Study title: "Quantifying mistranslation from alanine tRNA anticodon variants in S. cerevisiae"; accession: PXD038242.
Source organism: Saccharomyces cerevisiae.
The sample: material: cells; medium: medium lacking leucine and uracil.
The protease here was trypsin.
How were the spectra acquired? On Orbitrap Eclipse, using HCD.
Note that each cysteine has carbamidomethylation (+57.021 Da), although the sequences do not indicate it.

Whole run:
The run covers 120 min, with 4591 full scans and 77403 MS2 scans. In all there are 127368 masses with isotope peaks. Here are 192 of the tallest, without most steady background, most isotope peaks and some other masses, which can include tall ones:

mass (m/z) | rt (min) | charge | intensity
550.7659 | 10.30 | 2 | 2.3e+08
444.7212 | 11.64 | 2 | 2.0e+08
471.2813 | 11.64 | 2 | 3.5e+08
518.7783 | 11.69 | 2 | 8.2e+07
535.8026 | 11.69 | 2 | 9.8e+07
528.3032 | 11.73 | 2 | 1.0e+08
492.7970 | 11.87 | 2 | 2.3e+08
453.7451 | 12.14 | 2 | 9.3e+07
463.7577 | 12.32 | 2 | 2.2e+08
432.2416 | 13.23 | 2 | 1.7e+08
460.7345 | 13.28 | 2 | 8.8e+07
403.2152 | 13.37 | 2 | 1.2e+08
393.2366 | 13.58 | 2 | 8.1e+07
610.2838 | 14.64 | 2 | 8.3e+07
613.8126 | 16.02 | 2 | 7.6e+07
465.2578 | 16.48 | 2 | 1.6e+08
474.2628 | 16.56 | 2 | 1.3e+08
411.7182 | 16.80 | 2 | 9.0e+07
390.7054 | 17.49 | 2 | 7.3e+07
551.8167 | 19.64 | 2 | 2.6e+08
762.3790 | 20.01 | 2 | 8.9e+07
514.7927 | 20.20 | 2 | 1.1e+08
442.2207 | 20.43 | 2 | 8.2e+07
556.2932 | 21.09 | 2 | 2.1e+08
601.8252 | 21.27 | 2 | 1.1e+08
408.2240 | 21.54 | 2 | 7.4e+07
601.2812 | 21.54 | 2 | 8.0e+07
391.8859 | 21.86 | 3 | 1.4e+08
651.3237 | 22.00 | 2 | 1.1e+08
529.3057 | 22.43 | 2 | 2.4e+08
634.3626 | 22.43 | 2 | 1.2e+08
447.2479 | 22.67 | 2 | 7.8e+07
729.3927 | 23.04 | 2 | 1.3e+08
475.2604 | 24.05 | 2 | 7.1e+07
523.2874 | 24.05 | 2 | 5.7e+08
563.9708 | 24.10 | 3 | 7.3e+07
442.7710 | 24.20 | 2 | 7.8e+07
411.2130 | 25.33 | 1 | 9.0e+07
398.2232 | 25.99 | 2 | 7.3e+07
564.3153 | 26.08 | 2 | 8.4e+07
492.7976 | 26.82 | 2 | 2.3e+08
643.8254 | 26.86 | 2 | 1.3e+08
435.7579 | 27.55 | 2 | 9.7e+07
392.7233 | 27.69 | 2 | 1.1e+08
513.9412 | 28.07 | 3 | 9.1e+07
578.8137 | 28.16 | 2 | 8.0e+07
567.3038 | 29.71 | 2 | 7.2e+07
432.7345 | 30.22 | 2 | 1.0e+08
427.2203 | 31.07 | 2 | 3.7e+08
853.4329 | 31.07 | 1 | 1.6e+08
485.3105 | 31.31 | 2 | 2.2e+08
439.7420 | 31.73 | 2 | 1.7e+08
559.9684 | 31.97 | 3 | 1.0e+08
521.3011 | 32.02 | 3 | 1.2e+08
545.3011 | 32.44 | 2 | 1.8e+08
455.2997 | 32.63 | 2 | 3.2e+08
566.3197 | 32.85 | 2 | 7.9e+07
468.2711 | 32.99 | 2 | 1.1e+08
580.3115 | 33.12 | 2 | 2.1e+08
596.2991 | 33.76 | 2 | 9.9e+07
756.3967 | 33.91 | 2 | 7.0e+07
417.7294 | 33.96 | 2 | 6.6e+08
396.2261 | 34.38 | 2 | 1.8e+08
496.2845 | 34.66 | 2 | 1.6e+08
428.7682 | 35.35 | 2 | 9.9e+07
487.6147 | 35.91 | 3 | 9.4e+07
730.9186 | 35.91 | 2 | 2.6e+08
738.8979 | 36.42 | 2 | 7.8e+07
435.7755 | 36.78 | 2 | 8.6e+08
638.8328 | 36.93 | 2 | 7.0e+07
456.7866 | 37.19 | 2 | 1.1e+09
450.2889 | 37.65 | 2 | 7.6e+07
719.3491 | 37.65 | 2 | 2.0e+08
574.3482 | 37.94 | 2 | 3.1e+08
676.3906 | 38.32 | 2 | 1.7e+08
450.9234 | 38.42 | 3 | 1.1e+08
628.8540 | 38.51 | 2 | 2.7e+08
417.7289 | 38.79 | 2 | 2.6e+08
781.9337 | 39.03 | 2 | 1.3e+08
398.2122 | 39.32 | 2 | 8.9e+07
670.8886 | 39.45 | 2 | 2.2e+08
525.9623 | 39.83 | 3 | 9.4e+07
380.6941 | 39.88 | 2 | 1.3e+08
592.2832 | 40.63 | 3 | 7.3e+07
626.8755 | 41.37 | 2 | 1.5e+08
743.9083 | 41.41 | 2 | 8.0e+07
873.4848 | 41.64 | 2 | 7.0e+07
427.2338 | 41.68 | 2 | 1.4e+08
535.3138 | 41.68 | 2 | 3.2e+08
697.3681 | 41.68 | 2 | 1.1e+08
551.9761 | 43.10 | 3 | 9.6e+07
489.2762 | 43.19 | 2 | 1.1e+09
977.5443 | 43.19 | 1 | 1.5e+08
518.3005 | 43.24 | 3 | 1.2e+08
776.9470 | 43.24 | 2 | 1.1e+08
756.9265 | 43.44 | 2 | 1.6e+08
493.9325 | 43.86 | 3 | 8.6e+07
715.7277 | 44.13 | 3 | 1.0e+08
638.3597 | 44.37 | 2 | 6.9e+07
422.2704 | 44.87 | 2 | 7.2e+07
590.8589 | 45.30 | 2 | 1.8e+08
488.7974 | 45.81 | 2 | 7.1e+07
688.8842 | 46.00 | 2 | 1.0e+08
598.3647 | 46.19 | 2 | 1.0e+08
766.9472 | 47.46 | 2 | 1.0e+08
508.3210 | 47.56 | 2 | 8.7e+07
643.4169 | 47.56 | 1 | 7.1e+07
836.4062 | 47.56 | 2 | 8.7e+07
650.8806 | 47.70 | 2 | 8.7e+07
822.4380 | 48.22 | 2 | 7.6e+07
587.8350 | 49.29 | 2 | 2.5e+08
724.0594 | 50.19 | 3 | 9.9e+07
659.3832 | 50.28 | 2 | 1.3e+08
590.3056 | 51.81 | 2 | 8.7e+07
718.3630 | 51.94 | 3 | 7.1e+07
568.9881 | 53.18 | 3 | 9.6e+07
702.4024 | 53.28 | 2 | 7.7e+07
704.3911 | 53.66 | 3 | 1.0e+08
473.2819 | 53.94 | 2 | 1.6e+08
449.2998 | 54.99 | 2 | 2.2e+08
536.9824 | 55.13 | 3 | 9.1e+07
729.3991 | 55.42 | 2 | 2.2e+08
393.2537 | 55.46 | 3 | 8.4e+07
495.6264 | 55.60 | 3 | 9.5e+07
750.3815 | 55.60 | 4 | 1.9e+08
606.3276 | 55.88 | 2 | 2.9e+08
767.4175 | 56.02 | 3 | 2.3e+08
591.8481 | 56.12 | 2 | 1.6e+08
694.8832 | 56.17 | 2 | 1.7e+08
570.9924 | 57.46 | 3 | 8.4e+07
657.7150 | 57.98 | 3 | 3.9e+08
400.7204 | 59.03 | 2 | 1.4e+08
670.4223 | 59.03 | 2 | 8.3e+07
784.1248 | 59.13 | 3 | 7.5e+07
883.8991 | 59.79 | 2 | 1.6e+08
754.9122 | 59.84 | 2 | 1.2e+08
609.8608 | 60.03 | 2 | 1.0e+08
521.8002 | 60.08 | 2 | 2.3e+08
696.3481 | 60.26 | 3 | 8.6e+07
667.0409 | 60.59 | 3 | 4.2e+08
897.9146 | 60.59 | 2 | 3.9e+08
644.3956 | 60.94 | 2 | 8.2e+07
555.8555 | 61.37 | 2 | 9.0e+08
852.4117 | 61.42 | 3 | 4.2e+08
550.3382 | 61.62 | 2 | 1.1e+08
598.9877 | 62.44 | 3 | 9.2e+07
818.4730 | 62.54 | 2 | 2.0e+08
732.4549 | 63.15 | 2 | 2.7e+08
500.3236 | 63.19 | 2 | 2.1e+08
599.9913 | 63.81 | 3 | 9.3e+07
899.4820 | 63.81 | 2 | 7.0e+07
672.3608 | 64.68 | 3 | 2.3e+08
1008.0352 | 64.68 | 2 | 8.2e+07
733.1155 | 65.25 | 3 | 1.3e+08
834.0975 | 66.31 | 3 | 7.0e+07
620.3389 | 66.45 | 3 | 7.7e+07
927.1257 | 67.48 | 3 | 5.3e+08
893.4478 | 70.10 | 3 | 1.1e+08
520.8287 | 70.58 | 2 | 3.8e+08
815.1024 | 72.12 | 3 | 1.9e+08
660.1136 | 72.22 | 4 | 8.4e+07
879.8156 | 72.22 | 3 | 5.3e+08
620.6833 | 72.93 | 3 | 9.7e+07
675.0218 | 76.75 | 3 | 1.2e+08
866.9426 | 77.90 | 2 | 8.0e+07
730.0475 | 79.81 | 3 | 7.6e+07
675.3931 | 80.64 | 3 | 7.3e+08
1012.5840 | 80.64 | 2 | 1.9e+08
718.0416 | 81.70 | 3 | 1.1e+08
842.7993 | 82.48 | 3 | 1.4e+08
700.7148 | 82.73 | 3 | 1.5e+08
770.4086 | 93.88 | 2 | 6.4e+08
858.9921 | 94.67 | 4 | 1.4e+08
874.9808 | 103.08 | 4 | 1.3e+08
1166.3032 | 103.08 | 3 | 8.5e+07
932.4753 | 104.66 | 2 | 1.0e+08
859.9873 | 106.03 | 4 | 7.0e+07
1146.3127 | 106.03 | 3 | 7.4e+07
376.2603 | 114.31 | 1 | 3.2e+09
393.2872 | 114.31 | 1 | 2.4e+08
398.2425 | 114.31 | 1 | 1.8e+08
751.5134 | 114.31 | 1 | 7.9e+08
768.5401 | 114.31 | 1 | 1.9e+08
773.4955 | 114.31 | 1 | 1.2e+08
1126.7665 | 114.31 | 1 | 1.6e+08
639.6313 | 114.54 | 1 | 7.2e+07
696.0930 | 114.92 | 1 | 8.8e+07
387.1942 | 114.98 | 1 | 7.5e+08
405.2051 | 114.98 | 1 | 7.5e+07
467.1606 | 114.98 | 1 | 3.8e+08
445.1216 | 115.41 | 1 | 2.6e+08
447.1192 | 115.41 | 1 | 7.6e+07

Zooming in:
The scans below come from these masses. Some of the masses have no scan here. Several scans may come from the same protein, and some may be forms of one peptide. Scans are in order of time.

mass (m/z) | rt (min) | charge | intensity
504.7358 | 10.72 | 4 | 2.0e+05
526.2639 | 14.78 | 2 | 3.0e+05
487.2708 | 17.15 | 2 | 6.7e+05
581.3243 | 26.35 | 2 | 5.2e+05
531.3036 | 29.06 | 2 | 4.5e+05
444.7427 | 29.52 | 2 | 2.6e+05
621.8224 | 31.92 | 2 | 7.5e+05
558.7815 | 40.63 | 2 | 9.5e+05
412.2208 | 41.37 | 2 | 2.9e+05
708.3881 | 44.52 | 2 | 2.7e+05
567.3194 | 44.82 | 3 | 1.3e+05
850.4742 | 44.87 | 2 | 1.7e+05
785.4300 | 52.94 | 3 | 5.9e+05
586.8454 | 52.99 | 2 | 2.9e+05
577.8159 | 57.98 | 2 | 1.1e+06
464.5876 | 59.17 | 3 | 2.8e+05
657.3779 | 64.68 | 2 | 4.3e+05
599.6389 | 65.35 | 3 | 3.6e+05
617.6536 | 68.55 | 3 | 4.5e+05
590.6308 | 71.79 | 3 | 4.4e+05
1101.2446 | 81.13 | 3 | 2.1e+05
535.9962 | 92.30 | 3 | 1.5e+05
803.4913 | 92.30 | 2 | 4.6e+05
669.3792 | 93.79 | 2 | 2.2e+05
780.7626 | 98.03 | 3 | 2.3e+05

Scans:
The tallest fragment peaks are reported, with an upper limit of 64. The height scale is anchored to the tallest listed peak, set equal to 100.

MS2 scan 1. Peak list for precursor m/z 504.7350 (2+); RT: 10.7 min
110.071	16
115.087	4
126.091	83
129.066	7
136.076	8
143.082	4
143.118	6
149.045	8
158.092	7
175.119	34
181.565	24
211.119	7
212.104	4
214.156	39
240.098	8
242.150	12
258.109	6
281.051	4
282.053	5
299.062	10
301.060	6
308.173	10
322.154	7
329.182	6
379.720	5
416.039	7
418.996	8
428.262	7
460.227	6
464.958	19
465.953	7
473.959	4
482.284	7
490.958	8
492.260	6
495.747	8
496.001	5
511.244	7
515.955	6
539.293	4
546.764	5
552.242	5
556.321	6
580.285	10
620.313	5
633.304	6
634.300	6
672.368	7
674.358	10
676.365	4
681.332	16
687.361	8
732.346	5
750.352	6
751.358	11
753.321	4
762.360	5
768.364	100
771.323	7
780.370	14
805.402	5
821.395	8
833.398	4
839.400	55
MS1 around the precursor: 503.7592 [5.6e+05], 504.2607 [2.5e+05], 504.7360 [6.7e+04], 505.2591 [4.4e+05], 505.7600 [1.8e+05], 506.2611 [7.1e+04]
Shortlist:
* EQMQK[+42.0106]M[+15.9949]R - 80%
Source protein: Helicase SEN1 (SEN1, Q00416), if the peptide is right
Ions assigned:
126.09,imm. K(ac)-NH3
143.12,imm. K(ac)
158.09,y1-NH3
175.12,y1
240.10,b2-H2O
258.11,b2
322.15,y2
428.26,y3-CH4SO
492.26,y3
556.32,y4-CH4SO
620.31,y4
687.36,y5-CH4SO
751.36,y5

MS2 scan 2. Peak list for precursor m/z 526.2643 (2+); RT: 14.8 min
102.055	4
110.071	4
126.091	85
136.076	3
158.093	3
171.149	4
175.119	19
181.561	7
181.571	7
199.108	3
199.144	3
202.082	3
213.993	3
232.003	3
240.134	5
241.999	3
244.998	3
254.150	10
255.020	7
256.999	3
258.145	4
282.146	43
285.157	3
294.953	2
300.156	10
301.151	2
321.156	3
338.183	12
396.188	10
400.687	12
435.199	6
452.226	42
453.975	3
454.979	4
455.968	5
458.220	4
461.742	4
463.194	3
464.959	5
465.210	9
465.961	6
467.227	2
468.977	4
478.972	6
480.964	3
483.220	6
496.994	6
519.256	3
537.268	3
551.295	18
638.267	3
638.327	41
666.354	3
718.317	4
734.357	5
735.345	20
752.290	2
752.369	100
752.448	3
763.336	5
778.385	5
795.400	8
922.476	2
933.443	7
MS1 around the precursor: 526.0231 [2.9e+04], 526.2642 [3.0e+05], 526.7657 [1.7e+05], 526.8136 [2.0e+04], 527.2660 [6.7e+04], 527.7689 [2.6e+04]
Shortlist:
* EK[+42.0106]NSVNYR - 99%
Source protein: Helicase SEN1 (SEN1, Q00416)
Ions assigned:
102.06,a1
126.09,imm. K(ac)-NH3
136.08,imm. Y
158.09,y1-NH3
175.12,y1
202.08,NS internal
282.15,b2-H2O
285.16,K[+42.0106]N internal
300.16,b2
301.15,NSV internal
321.16,y2-NH3
338.18,y2
396.19,b3-H2O
435.20,y3-NH3
452.23,y3
461.74,y7++
483.22,b4-H2O
551.30,y4
638.33,y5
734.36,y6-H2O
735.35,y6-NH3
752.37,y6
922.48,y7

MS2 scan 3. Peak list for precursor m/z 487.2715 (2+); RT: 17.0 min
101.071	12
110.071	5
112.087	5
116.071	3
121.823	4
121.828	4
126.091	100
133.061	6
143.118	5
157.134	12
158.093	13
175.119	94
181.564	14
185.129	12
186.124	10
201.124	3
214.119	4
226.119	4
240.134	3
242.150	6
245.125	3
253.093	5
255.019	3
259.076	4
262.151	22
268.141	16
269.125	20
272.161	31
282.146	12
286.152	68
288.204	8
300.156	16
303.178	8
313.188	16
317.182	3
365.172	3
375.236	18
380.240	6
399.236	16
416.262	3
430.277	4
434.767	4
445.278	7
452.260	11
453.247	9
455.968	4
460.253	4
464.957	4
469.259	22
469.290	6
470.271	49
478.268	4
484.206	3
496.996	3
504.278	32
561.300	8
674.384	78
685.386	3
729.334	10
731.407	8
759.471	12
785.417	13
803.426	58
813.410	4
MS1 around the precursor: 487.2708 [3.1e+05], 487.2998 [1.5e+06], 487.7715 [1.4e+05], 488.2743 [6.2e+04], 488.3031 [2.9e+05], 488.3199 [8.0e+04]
Shortlist:
* K[+42.0106]EK[+42.0106]ELSR - 90%
Source protein: Helicase SEN1 (SEN1, Q00416)
Ions assigned:
112.09,imm. R-NH3
126.09,imm. K(ac)-NH3
143.12,a1
158.09,y1-NH3
175.12,y1
201.12,LS internal
245.13,y2-NH3
262.15,y2
272.16,a2
282.15,b2-H2O
300.16,b2
375.24,y3
478.27,parent-H2O++
504.28,y4
674.38,y5
785.42,y6-H2O
803.43,y6

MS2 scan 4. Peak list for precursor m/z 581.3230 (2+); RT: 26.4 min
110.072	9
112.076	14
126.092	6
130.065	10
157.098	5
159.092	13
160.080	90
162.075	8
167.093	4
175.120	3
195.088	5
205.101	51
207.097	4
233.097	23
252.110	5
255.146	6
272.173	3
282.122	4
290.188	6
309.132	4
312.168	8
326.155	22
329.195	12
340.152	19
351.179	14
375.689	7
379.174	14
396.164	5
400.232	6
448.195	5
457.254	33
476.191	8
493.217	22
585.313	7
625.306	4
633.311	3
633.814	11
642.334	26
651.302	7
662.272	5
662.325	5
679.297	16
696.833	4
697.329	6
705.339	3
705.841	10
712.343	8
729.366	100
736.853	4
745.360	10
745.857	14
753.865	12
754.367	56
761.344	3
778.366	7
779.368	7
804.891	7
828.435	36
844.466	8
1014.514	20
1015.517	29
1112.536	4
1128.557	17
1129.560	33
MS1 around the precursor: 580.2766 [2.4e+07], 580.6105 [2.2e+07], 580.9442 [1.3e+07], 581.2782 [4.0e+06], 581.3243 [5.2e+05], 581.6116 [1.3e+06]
Shortlist: no reliable match

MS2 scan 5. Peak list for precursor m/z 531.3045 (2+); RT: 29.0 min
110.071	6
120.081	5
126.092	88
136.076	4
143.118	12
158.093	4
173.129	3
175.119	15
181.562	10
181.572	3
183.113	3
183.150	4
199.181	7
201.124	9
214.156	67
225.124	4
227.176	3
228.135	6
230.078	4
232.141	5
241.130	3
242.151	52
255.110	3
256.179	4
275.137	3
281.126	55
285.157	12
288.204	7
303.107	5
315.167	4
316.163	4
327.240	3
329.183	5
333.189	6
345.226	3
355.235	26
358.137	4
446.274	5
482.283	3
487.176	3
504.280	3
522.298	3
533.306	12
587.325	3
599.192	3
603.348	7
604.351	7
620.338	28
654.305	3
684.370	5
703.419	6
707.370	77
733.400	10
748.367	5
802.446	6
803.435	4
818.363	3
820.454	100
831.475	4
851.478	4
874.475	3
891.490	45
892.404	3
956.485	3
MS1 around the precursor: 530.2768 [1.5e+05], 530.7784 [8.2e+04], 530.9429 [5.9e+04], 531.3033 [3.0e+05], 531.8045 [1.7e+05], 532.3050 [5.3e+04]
Shortlist:
* K[+42.0106]ALSSSITGR - 99%
Source protein: Helicase SEN1 (SEN1, Q00416)
Ions assigned:
126.09,imm. K(ac)-NH3
143.12,a1
158.09,y1-NH3
173.13,LS-CO internal
175.12,y1
183.11,LS-H2O internal
201.12,LS internal
214.16,a2
225.12,b2-NH3
232.14,y2
242.15,b2
316.16,y3-NH3
327.24,a3
333.19,y3
355.24,b3
446.27,y4
522.30,parent-H2O++
533.31,y5
620.34,y6
707.37,y7
802.45,y8-H2O
803.44,y8-NH3
820.45,y8
891.49,y9

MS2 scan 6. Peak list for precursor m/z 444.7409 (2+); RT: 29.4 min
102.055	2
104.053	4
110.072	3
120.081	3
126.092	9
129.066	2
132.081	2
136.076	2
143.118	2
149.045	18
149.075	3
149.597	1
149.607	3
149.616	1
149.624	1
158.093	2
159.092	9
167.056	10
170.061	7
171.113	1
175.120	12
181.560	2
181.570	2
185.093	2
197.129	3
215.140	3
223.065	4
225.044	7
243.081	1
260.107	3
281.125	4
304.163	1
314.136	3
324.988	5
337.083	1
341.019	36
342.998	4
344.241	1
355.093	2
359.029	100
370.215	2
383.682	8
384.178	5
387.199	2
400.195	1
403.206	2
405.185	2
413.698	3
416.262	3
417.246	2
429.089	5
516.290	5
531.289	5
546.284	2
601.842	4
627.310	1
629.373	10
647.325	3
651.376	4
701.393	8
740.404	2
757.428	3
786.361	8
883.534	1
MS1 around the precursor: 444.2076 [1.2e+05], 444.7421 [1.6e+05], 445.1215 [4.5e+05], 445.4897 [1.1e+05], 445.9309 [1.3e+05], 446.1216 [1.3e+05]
Shortlist:
* MQLLNNR - 90%
Source protein: Helicase SEN1 (SEN1, Q00416)
Ions assigned:
104.05,imm. M
158.09,y1-NH3
175.12,y1
243.08,b2-NH3
260.11,b2
403.21,y3
516.29,y4
629.37,y5
740.40,y6-NH3
757.43,y6

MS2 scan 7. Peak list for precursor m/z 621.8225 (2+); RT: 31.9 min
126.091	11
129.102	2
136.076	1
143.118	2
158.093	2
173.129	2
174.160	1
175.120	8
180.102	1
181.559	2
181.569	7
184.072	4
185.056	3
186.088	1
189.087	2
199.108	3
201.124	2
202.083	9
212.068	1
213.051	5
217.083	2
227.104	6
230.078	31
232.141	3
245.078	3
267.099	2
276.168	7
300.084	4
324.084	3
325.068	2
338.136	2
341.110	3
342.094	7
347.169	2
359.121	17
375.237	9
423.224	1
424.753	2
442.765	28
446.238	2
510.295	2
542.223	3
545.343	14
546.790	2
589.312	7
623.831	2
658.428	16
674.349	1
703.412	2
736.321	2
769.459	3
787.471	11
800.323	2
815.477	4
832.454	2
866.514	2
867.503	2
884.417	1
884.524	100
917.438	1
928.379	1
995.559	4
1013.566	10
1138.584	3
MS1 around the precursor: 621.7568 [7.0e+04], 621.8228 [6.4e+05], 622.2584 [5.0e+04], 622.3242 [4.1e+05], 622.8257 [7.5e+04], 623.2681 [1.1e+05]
Shortlist:
* NDEPEIK[+42.0106]VTR - 99%
Source protein: Helicase SEN1 (SEN1, Q00416)
Ions assigned:
126.09,imm. K(ac)-NH3
143.12,imm. K(ac)
158.09,y1-NH3
173.13,VT-CO internal
175.12,y1
199.11,EP-CO internal
201.12,VT internal
202.08,a2
212.07,b2-H2O
213.05,b2-NH3
217.08,DE-CO internal
227.10,EP internal
230.08,b2
245.08,DE internal
276.17,y2
341.11,b3-H2O
342.09,b3-NH3
359.12,b3
375.24,y3
442.77,y7++
510.30,PEIK[+42.0106] internal
545.34,y4
658.43,y5
769.46,y6-H2O
787.47,y6
866.51,y7-H2O
867.50,y7-NH3
884.52,y7
995.56,y8-H2O
1013.57,y8

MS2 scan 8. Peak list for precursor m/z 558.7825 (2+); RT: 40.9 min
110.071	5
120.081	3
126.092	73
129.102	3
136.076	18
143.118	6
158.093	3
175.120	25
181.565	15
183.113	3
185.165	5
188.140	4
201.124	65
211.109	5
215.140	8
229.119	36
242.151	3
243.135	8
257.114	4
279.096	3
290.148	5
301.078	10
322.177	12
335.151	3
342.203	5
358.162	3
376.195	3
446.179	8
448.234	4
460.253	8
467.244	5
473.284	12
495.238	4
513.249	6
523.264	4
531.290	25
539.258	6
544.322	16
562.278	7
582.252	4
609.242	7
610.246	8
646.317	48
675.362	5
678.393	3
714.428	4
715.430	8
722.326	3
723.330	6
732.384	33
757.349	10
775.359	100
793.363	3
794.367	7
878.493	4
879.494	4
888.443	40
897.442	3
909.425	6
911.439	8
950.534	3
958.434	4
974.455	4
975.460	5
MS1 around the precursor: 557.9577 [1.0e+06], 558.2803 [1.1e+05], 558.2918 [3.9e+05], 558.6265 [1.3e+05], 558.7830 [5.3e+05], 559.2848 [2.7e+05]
Shortlist:
* DLIEDAK[+42.0106]DR - 99%
Source protein: Helicase SEN1 (SEN1, Q00416)
Ions assigned:
126.09,imm. K(ac)-NH3
143.12,imm. K(ac)
158.09,y1-NH3
175.12,y1
201.12,a2
211.11,b2-H2O
215.14,IE-CO internal
229.12,b2
242.15,AK[+42.0106] internal
243.14,IE internal
290.15,y2
342.20,b3
358.16,IED internal
460.25,y3
531.29,y4
646.32,y5
757.35,y6-H2O
775.36,y6
888.44,y7

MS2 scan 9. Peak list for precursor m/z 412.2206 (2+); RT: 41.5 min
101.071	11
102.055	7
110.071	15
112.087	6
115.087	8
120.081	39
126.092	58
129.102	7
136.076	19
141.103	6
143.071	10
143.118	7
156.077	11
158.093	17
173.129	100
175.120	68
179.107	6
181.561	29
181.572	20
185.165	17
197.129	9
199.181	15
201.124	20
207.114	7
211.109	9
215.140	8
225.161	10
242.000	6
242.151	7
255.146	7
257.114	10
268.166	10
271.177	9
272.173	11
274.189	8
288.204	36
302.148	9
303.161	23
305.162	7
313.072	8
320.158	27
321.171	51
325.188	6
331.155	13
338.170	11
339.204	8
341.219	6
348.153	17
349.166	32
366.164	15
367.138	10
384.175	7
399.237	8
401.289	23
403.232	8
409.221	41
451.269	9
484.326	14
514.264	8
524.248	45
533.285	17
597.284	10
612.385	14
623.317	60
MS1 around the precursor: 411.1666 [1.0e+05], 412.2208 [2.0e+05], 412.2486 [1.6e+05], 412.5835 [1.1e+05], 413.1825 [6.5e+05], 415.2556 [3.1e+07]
Shortlist:
* SLVDSFR - 55%
Source protein: Helicase SEN1 (SEN1, Q00416), if the peptide is right
Ions assigned:
112.09,imm. R-NH3
120.08,imm. F
158.09,y1-NH3
173.13,a2
175.12,y1
201.12,b2
303.16,y5-H2O++
305.16,y2-NH3
409.22,y3
524.25,y4
623.32,y5

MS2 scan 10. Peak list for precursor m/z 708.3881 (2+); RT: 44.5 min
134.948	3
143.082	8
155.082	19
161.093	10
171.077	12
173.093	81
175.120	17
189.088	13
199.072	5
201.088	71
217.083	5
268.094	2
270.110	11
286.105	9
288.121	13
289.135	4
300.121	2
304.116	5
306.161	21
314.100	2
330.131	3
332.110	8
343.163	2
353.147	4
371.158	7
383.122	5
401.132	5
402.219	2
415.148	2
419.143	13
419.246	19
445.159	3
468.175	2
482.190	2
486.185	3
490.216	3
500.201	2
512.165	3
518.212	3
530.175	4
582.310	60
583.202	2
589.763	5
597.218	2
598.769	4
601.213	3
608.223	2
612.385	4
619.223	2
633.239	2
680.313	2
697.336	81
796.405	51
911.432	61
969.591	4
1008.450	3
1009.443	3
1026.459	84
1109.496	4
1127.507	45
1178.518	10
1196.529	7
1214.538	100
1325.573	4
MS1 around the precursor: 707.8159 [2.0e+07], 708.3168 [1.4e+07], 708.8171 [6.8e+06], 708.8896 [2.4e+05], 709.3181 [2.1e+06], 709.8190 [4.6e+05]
Shortlist: not identified

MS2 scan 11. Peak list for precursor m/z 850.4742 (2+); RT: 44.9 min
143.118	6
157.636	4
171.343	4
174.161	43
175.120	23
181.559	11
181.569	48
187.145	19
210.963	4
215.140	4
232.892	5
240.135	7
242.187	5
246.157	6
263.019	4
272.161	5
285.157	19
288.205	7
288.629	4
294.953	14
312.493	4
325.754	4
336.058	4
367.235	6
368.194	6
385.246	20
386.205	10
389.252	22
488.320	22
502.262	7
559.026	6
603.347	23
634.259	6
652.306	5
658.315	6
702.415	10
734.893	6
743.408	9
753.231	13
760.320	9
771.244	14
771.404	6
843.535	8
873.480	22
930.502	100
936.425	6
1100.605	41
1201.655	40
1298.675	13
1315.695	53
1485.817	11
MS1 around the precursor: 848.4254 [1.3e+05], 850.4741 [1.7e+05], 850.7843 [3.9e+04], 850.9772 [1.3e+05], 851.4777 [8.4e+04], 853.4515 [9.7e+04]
Shortlist:
* TLK[+42.0106]NTK[+42.0106]GGNVDVTLR - 90%
Source protein: Helicase SEN1 (SEN1, Q00416)
Ions assigned:
143.12,imm. K(ac)
175.12,y1
187.15,a2
215.14,b2
272.16,TK[+42.0106] internal
285.16,K[+42.0106]N internal
288.21,y2
367.24,b3-H2O
368.19,K[+42.0106]NT-H2O internal
385.25,b3
386.21,K[+42.0106]NT internal
389.25,y3
488.32,y4
603.35,y5
702.42,y6
734.89,y13-NH3++
743.41,y13++
873.48,y8
930.50,y9
1100.61,y10
1201.66,y11
1298.68,y12-NH3
1315.70,y12
1485.82,y13

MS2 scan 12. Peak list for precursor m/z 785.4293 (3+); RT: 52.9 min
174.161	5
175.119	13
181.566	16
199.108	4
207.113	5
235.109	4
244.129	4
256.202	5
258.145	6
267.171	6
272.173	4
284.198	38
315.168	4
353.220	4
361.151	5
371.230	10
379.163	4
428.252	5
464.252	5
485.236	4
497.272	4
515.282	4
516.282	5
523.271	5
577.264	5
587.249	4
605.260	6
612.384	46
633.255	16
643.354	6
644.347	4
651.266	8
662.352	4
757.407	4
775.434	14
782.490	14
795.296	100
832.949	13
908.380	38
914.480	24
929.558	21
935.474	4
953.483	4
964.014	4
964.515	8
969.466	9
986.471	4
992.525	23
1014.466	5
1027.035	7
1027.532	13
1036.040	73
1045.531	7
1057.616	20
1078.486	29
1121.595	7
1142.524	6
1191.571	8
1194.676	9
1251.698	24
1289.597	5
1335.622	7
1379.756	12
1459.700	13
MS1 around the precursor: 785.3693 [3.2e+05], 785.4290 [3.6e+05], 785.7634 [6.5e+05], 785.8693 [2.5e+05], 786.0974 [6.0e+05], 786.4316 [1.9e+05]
Shortlist:
* LK[+42.0106]SGVYDK[+42.0106]QGHQFK[+42.0106]PQLVR - 90%
Source protein: Helicase SEN1 (SEN1, Q00416)
Ions assigned:
175.12,y1
244.13,SGV internal
256.20,a2
258.15,K[+42.0106]S internal
267.17,b2-NH3
284.20,b2
315.17,K[+42.0106]SG internal
353.22,b3-H2O
371.23,b3
428.25,b4
577.26,YDK[+42.0106]Q internal
612.38,y5
775.43,y12++
782.49,y6
832.95,y13++
914.48,y14++
929.56,y7
964.01,y15++
964.52,y15++ isotope
992.53,y16++
1027.04,y17-H2O++
1027.53,y17-NH3++
1036.04,y17++
1057.62,y8
1194.68,y9
1251.70,y10
1379.76,y11

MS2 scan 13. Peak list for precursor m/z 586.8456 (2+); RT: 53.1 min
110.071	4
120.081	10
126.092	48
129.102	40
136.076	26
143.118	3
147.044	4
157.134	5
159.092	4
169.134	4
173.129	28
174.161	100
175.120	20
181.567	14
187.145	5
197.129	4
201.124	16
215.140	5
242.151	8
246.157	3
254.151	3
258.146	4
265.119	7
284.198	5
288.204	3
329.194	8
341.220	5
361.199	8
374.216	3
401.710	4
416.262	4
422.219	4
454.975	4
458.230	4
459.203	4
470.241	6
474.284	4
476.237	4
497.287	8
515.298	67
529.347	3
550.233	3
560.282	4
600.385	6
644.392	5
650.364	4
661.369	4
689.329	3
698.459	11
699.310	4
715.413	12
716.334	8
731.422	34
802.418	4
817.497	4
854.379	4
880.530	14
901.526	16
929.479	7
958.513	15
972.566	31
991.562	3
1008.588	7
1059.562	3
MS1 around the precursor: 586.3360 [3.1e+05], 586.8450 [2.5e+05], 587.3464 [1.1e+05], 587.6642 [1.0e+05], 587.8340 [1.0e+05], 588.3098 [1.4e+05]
Shortlist:
* SLAK[+42.0106]SK[+42.0106]LWR - 90%
Source protein: Helicase SEN1 (SEN1, Q00416)
Ions assigned:
126.09,imm. K(ac)-NH3
143.12,imm. K(ac)
159.09,imm. W
173.13,a2
175.12,y1
201.12,b2
254.15,b3-H2O
361.20,y2
474.28,y3
644.39,y4
731.42,y5
901.53,y6
972.57,y7

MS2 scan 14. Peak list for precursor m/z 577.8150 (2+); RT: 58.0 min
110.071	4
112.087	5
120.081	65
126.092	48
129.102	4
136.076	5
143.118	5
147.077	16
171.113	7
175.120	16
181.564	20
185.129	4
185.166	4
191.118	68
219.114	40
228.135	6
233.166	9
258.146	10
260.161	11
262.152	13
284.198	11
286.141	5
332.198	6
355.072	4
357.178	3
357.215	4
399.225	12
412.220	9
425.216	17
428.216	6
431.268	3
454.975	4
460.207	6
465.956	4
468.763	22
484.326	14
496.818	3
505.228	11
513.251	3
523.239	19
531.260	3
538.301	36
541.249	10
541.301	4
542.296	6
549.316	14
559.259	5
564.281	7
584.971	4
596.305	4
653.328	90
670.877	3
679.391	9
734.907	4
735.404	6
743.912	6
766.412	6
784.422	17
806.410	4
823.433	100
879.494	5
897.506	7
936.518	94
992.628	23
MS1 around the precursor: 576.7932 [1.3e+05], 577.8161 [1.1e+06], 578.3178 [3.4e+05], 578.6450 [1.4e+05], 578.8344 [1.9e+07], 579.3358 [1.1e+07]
Shortlist:
* AFLK[+42.0106]DLYSR - 99%
Source protein: Helicase SEN1 (SEN1, Q00416)
Ions assigned:
112.09,imm. R-NH3
120.08,imm. F
126.09,imm. K(ac)-NH3
136.08,imm. Y
143.12,imm. K(ac)
175.12,y1
191.12,a2
219.11,b2
258.15,K[+42.0106]D-CO internal
262.15,y2
284.20,LK[+42.0106] internal
286.14,K[+42.0106]D internal
332.20,b3
399.23,LK[+42.0106]D internal
412.22,y6++
425.22,y3
431.27,FLK[+42.0106] internal
468.76,y7++
538.30,y4
542.30,y8++
653.33,y5
806.41,y6-NH3
823.43,y6
936.52,y7

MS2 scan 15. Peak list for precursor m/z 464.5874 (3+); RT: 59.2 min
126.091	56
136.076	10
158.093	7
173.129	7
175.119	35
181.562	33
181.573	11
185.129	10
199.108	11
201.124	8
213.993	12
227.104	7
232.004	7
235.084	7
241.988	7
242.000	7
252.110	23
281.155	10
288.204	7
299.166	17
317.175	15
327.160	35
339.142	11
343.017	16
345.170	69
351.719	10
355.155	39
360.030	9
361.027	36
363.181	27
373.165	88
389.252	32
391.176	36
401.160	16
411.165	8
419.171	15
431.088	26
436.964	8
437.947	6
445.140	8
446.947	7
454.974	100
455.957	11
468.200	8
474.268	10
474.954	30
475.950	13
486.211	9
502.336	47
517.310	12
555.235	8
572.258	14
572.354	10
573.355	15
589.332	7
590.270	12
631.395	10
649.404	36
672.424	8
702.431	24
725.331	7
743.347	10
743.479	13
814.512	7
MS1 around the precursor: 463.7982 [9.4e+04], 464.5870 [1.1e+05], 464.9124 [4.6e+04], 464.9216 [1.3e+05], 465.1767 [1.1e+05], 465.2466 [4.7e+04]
Shortlist:
* NHSFSK[+42.0106]FLTLR - 99%
Source protein: Helicase SEN1 (SEN1, Q00416)
Ions assigned:
126.09,imm. K(ac)-NH3
158.09,y1-NH3
175.12,y1
235.08,b2-NH3
252.11,b2
288.20,y2
339.14,b3
389.25,y3
468.20,b4-H2O
486.21,b4
502.34,y4
555.24,b5-H2O
631.40,y5-H2O
649.40,y5
725.33,b6-H2O
743.35,b6

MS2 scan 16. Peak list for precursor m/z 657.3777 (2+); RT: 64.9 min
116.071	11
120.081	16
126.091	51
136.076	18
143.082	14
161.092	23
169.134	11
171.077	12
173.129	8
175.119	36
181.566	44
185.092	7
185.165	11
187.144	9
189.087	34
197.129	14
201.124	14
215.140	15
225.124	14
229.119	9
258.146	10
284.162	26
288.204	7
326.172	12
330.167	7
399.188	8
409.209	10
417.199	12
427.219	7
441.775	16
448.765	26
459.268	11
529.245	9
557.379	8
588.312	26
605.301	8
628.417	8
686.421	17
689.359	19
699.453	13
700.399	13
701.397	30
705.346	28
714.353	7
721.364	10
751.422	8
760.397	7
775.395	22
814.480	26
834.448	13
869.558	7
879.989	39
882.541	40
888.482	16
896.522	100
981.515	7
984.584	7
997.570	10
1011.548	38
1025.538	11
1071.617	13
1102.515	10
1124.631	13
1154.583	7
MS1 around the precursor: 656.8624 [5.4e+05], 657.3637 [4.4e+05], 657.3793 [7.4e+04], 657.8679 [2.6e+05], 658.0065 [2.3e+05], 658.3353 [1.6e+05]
Shortlist:
* ELSK[+42.0106]IINELGR - 98%
Source protein: Helicase SEN1 (SEN1, Q00416)
Ions assigned:
126.09,imm. K(ac)-NH3
175.12,y1
215.14,a2
225.12,b2-H2O
330.17,b3
588.31,y5
701.40,y6
814.48,y7
984.58,y8
1071.62,y9
Another precursor seems to contribute: DLQNHLLFETATEVANR (3+, m/z 657.67): b2 229.12, y4 459.27, y6 689.36, b6 721.36, y7 760.40, b7 834.45, b8 981.52

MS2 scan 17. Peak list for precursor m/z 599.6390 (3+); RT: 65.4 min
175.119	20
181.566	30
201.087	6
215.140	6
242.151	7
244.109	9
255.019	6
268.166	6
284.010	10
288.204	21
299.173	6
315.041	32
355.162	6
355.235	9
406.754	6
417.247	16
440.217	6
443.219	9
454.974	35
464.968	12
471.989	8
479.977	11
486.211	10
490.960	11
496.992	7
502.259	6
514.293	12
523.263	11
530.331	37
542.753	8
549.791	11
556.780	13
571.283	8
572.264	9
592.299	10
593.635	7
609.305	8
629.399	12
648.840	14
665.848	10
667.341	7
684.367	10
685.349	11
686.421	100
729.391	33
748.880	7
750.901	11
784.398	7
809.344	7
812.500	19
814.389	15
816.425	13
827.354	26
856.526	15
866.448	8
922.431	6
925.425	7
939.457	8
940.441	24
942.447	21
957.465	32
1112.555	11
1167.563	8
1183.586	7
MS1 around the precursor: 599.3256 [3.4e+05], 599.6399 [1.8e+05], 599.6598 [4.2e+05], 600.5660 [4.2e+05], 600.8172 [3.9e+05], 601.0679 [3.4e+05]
Shortlist:
* QTAAELAK[+42.0106]QELEHMR - 99%
Source protein: Helicase SEN1 (SEN1, Q00416)
Ions assigned:
175.12,y1
355.16,b4-NH3
355.24,LAK[+42.0106] internal
443.22,y3
556.78,b10++
572.26,y4
592.30,y9++
593.64,parent-H2O+++
648.84,y10++
667.34,b7-H2O
685.35,b7
748.88,y12++
784.40,y13++
814.39,y6
925.43,y7-NH3
942.45,y7
1112.56,b10
1183.59,y9

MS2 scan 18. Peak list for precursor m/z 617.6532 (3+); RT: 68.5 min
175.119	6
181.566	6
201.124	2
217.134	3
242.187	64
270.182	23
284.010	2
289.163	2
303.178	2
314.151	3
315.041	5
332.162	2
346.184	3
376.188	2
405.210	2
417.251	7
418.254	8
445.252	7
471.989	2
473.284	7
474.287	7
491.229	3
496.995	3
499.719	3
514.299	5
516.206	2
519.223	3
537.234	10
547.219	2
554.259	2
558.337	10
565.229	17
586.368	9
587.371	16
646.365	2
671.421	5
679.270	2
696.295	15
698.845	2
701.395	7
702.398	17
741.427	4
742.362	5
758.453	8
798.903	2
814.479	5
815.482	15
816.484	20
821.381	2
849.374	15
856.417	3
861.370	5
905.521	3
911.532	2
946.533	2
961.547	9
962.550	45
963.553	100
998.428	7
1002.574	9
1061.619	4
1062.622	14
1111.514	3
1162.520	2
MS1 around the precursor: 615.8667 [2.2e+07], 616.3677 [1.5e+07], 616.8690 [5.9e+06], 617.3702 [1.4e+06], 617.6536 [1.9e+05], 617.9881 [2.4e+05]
Shortlist:
* DREDYK[+42.0106]PFSIIVGNR - 90%
Source protein: Helicase SEN1 (SEN1, Q00416)
Ions assigned:
175.12,y1
289.16,y2
346.18,y3
445.25,y4
516.21,b4
558.34,y5
671.42,y6
679.27,b5
741.43,y7-NH3
758.45,y7
821.38,a6
849.37,b6
905.52,y8
1002.57,y9
1162.52,b9-H2O

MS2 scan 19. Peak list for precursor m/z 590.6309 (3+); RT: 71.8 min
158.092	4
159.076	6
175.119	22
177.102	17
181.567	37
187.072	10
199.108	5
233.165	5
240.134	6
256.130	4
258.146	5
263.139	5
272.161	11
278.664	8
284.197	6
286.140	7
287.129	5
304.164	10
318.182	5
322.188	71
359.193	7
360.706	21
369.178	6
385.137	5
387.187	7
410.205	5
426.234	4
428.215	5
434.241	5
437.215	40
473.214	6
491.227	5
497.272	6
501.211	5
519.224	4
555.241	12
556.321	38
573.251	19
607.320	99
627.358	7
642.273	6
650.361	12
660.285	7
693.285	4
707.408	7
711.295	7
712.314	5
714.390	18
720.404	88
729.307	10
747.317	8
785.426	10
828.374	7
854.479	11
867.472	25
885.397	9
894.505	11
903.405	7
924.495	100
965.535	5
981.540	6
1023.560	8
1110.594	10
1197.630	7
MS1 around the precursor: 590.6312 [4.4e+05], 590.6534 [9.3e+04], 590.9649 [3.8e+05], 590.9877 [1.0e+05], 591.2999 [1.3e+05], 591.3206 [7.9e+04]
Shortlist:
* ADDTK[+42.0106]SSVGFLK[+42.0106]DFR - 90%
Source protein: Helicase SEN1 (SEN1, Q00416)
Ions assigned:
158.09,y1-NH3
159.08,a2
175.12,y1
187.07,b2
240.13,K[+42.0106]S-H2O internal
258.15,K[+42.0106]S internal
272.16,TK[+42.0106] internal
284.20,LK[+42.0106] internal
286.14,K[+42.0106]D internal
287.13,b5++
304.16,y4++
318.18,GFL internal
322.19,y2
359.19,TK[+42.0106]S internal
360.71,y5++
369.18,DTK[+42.0106]-H2O internal
385.14,b4-H2O
387.19,DTK[+42.0106] internal
434.24,y6++
437.22,y3
555.24,b5-H2O
573.25,b5
607.32,y4
642.27,b6-H2O
660.29,b6
720.40,y5
729.31,b7-H2O
747.32,b7
828.37,b8-H2O
867.47,y6
885.40,b9-H2O
903.41,b9
924.50,y7
1023.56,y8
1110.59,y9
1197.63,y10

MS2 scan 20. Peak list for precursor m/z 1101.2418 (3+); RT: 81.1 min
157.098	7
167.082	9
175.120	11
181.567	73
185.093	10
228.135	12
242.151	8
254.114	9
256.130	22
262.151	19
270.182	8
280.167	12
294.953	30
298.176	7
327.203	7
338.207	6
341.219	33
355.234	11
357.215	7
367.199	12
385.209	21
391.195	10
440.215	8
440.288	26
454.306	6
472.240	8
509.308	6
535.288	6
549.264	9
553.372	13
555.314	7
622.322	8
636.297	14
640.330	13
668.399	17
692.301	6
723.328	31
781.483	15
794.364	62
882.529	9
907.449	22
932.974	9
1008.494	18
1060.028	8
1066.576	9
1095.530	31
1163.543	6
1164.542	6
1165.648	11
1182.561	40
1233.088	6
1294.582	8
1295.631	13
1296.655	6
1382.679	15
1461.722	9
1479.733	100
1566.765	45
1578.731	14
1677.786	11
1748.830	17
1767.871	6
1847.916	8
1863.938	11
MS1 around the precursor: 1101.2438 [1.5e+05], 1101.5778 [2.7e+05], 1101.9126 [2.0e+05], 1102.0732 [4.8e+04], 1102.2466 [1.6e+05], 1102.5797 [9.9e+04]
Shortlist:
* LGK[+42.0106]VIDLTDSVPASPSLSPSLSSTIASSSAESR - 98%
Source protein: Helicase SEN1 (SEN1, Q00416)
Ions assigned:
157.10,SP-CO internal
167.08,SP-H2O internal
175.12,y1
185.09,SP internal
228.14,GK[+42.0106] internal
256.13,PAS internal
262.15,y2
270.18,K[+42.0106]V internal
280.17,PSL-H2O internal
298.18,PSL internal
327.20,GK[+42.0106]V internal
341.22,b3
385.21,SPSL internal
391.20,y3
440.22,PASPS internal
440.29,b4
472.24,PSLSS internal
549.26,y5
553.37,b5
636.30,y6
668.40,b6
723.33,y7
781.48,b7
794.36,y8
882.53,b8
907.45,y9
1008.49,y10
1060.03,y22++
1066.58,b10-H2O
1095.53,y11
1164.54,y12-H2O
1165.65,b11-H2O
1182.56,y12
1382.68,y14
1461.72,y15-H2O
1479.73,y15
1566.77,y16
1863.94,y19

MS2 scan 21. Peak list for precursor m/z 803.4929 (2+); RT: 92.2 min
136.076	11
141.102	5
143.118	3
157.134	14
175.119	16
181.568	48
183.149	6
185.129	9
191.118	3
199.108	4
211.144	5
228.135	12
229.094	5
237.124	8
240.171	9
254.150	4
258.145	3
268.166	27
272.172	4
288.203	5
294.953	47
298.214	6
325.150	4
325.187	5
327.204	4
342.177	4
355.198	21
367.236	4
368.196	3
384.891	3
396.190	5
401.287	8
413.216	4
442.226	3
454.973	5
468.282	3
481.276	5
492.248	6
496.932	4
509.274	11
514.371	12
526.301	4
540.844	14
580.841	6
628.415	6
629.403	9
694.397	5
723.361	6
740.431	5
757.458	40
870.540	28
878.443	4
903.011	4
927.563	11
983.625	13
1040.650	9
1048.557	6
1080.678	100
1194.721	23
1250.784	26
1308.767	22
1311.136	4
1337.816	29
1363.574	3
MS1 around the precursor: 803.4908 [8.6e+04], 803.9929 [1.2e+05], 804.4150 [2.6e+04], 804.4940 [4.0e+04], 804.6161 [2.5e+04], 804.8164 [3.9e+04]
Shortlist:
* ALLNNPLIQDIIIR - 99%
Source protein: Helicase SEN1 (SEN1, Q00416)
Ions assigned:
157.13,a2
175.12,y1
183.15,PL-CO internal
185.13,b2
211.14,PL internal
228.14,LN internal
229.09,NN internal
288.20,y2
298.21,b3
325.19,NPL internal
342.18,LNN internal
401.29,y3
509.27,b5-NH3
514.37,y4
526.30,b5
540.84,y9++
629.40,y5
740.43,y6-NH3
757.46,y6
870.54,y7
983.63,y8
1080.68,y9
1194.72,y10
1308.77,y11

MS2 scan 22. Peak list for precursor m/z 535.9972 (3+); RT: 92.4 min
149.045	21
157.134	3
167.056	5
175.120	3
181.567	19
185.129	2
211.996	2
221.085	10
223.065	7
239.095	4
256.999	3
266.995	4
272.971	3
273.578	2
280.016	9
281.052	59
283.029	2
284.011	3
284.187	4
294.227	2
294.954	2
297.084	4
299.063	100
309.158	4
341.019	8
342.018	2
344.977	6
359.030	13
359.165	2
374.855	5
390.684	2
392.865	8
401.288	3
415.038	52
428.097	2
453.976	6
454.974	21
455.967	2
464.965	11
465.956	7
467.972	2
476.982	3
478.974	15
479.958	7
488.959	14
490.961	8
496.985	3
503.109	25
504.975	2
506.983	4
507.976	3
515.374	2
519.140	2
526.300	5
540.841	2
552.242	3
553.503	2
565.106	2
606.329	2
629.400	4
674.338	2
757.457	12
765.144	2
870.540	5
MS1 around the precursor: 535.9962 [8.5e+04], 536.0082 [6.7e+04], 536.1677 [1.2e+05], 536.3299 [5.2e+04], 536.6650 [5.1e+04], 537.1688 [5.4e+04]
The same neutral mass as scan 21, at another charge and at about the same time. Recurring here: that scan's b2, b5, y1, y3, y5, y6, y7 and y9++.
Shortlist:
* ALLNNPLIQDIIIR - 90%
Source protein: Helicase SEN1 (SEN1, Q00416)
Ions assigned:
157.13,a2
175.12,y1
185.13,b2
401.29,y3
526.30,b5
540.84,y9++
606.33,b6-NH3
629.40,y5
757.46,y6
870.54,y7

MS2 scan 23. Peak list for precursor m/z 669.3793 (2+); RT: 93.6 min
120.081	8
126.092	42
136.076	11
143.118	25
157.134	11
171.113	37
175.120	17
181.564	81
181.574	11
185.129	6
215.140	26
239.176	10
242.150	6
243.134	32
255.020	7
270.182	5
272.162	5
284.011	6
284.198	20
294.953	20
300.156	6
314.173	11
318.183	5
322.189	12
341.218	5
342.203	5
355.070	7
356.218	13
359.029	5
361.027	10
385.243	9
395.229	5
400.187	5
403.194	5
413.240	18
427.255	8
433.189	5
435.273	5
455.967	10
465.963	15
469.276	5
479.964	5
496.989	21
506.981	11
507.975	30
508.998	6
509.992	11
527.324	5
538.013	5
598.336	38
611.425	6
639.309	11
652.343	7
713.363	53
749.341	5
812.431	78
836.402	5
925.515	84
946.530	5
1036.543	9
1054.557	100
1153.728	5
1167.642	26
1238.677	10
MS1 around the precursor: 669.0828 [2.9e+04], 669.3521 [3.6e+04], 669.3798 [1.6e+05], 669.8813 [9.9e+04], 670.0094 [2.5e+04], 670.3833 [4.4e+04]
Shortlist:
* VAIELVDYLFR - 99%
Source protein: Helicase SEN1 (SEN1, Q00416)
Ions assigned:
120.08,imm. F
136.08,imm. Y
143.12,a2
157.13,AI-CO internal
171.11,b2
175.12,y1
185.13,AI internal
215.14,IE-CO internal
243.13,IE internal
284.20,b3
314.17,AIE internal
322.19,y2
342.20,ELV internal
356.22,IEL internal
385.24,a4
395.23,b4-H2O
413.24,b4
427.26,AIEL internal
435.27,y3
598.34,y4
713.36,y5
812.43,y6
925.52,y7
1036.54,y8-H2O
1054.56,y8
1167.64,y9
1238.68,y10

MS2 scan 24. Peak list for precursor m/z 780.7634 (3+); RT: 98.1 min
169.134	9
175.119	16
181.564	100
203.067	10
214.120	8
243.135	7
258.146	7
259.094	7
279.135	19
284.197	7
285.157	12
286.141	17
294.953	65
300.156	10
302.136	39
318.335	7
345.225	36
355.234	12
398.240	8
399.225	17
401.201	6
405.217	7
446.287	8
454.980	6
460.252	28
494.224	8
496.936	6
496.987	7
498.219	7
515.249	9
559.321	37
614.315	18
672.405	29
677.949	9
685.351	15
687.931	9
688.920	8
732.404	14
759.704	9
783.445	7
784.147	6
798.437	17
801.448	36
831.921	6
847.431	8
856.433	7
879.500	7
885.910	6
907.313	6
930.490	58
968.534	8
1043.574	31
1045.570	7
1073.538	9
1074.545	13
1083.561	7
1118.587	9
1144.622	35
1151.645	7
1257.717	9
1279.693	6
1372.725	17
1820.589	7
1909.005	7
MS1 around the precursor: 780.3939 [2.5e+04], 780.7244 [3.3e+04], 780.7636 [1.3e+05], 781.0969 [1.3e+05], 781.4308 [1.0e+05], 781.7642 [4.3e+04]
Shortlist:
* SDVVNVAIK[+42.0106]DLTLEELVDK[+42.0106]R - 90%
Source protein: Helicase SEN1 (SEN1, Q00416)
Ions assigned:
175.12,y1
203.07,b2
214.12,VN internal
243.14,LE internal
258.15,K[+42.0106]D-CO internal
259.09,EE internal
284.20,IK[+42.0106] internal
285.16,NVA internal
286.14,K[+42.0106]D internal
302.14,b3
345.23,y2
355.23,AIK[+42.0106] internal
398.24,NVAI internal
399.23,IK[+42.0106]D internal
401.20,b4
460.25,y3
498.22,b5-NH3
515.25,b5
559.32,y4
614.32,b6
672.41,y5
685.35,b7
783.45,y6-H2O
798.44,b8
801.45,y6
930.49,y7
968.53,b9
1043.57,y8
1083.56,b10
1144.62,y9
1257.72,y10
1279.69,b12-H2O
1372.73,y11

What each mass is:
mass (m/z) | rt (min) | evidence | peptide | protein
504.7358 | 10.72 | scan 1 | EQMQK[+42.0106]M[+15.9949]R (uncertain) | SEN1, if the peptide is right
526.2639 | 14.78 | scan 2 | EK[+42.0106]NSVNYR | SEN1
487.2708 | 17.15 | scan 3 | K[+42.0106]EK[+42.0106]ELSR | SEN1
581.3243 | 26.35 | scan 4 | no label | -
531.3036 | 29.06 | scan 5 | K[+42.0106]ALSSSITGR | SEN1
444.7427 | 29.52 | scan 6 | MQLLNNR | SEN1
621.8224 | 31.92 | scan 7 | NDEPEIK[+42.0106]VTR | SEN1
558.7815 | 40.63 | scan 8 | DLIEDAK[+42.0106]DR | SEN1
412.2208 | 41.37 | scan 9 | SLVDSFR (uncertain) | SEN1, if the peptide is right
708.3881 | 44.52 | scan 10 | no label | -
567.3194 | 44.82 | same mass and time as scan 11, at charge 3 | TLK[+42.0106]NTK[+42.0106]GGNVDVTLR | SEN1
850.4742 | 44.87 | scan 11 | TLK[+42.0106]NTK[+42.0106]GGNVDVTLR | SEN1
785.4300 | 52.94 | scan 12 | LK[+42.0106]SGVYDK[+42.0106]QGHQFK[+42.0106]PQLVR | SEN1
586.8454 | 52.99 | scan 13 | SLAK[+42.0106]SK[+42.0106]LWR | SEN1
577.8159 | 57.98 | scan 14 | AFLK[+42.0106]DLYSR | SEN1
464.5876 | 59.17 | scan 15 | NHSFSK[+42.0106]FLTLR | SEN1
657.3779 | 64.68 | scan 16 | ELSK[+42.0106]IINELGR | SEN1
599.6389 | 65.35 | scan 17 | QTAAELAK[+42.0106]QELEHMR | SEN1
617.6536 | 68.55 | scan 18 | DREDYK[+42.0106]PFSIIVGNR | SEN1
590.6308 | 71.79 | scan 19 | ADDTK[+42.0106]SSVGFLK[+42.0106]DFR | SEN1
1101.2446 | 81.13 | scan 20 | LGK[+42.0106]VIDLTDSVPASPSLSPSLSSTIASSSAESR | SEN1
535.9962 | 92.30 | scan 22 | ALLNNPLIQDIIIR | SEN1
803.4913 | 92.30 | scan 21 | ALLNNPLIQDIIIR | SEN1
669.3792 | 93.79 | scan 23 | VAIELVDYLFR | SEN1
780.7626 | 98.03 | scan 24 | SDVVNVAIK[+42.0106]DLTLEELVDK[+42.0106]R | SEN1

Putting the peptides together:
- Scans 2, 3, 5, 6, 7, 8, 11, 12, 13, 14, 15, 16, 17, 18, 19, 20, 21, 22, 23 and 24: 19 peptides of Helicase SEN1 (SEN1, Q00416). These scans cover residues 253-261, 511-524, 929-968, 975-984, 1023-1029, 1092-1106, 1174-1188, 1249-1263, 1267-1277, 1423-1441, 1445-1464, 1521-1531, 1538-1545, 1724-1734, 1798-1812, 1833-1850 and 2013-2022 of its 2231 residues. Scans 1 and 9 may belong here too.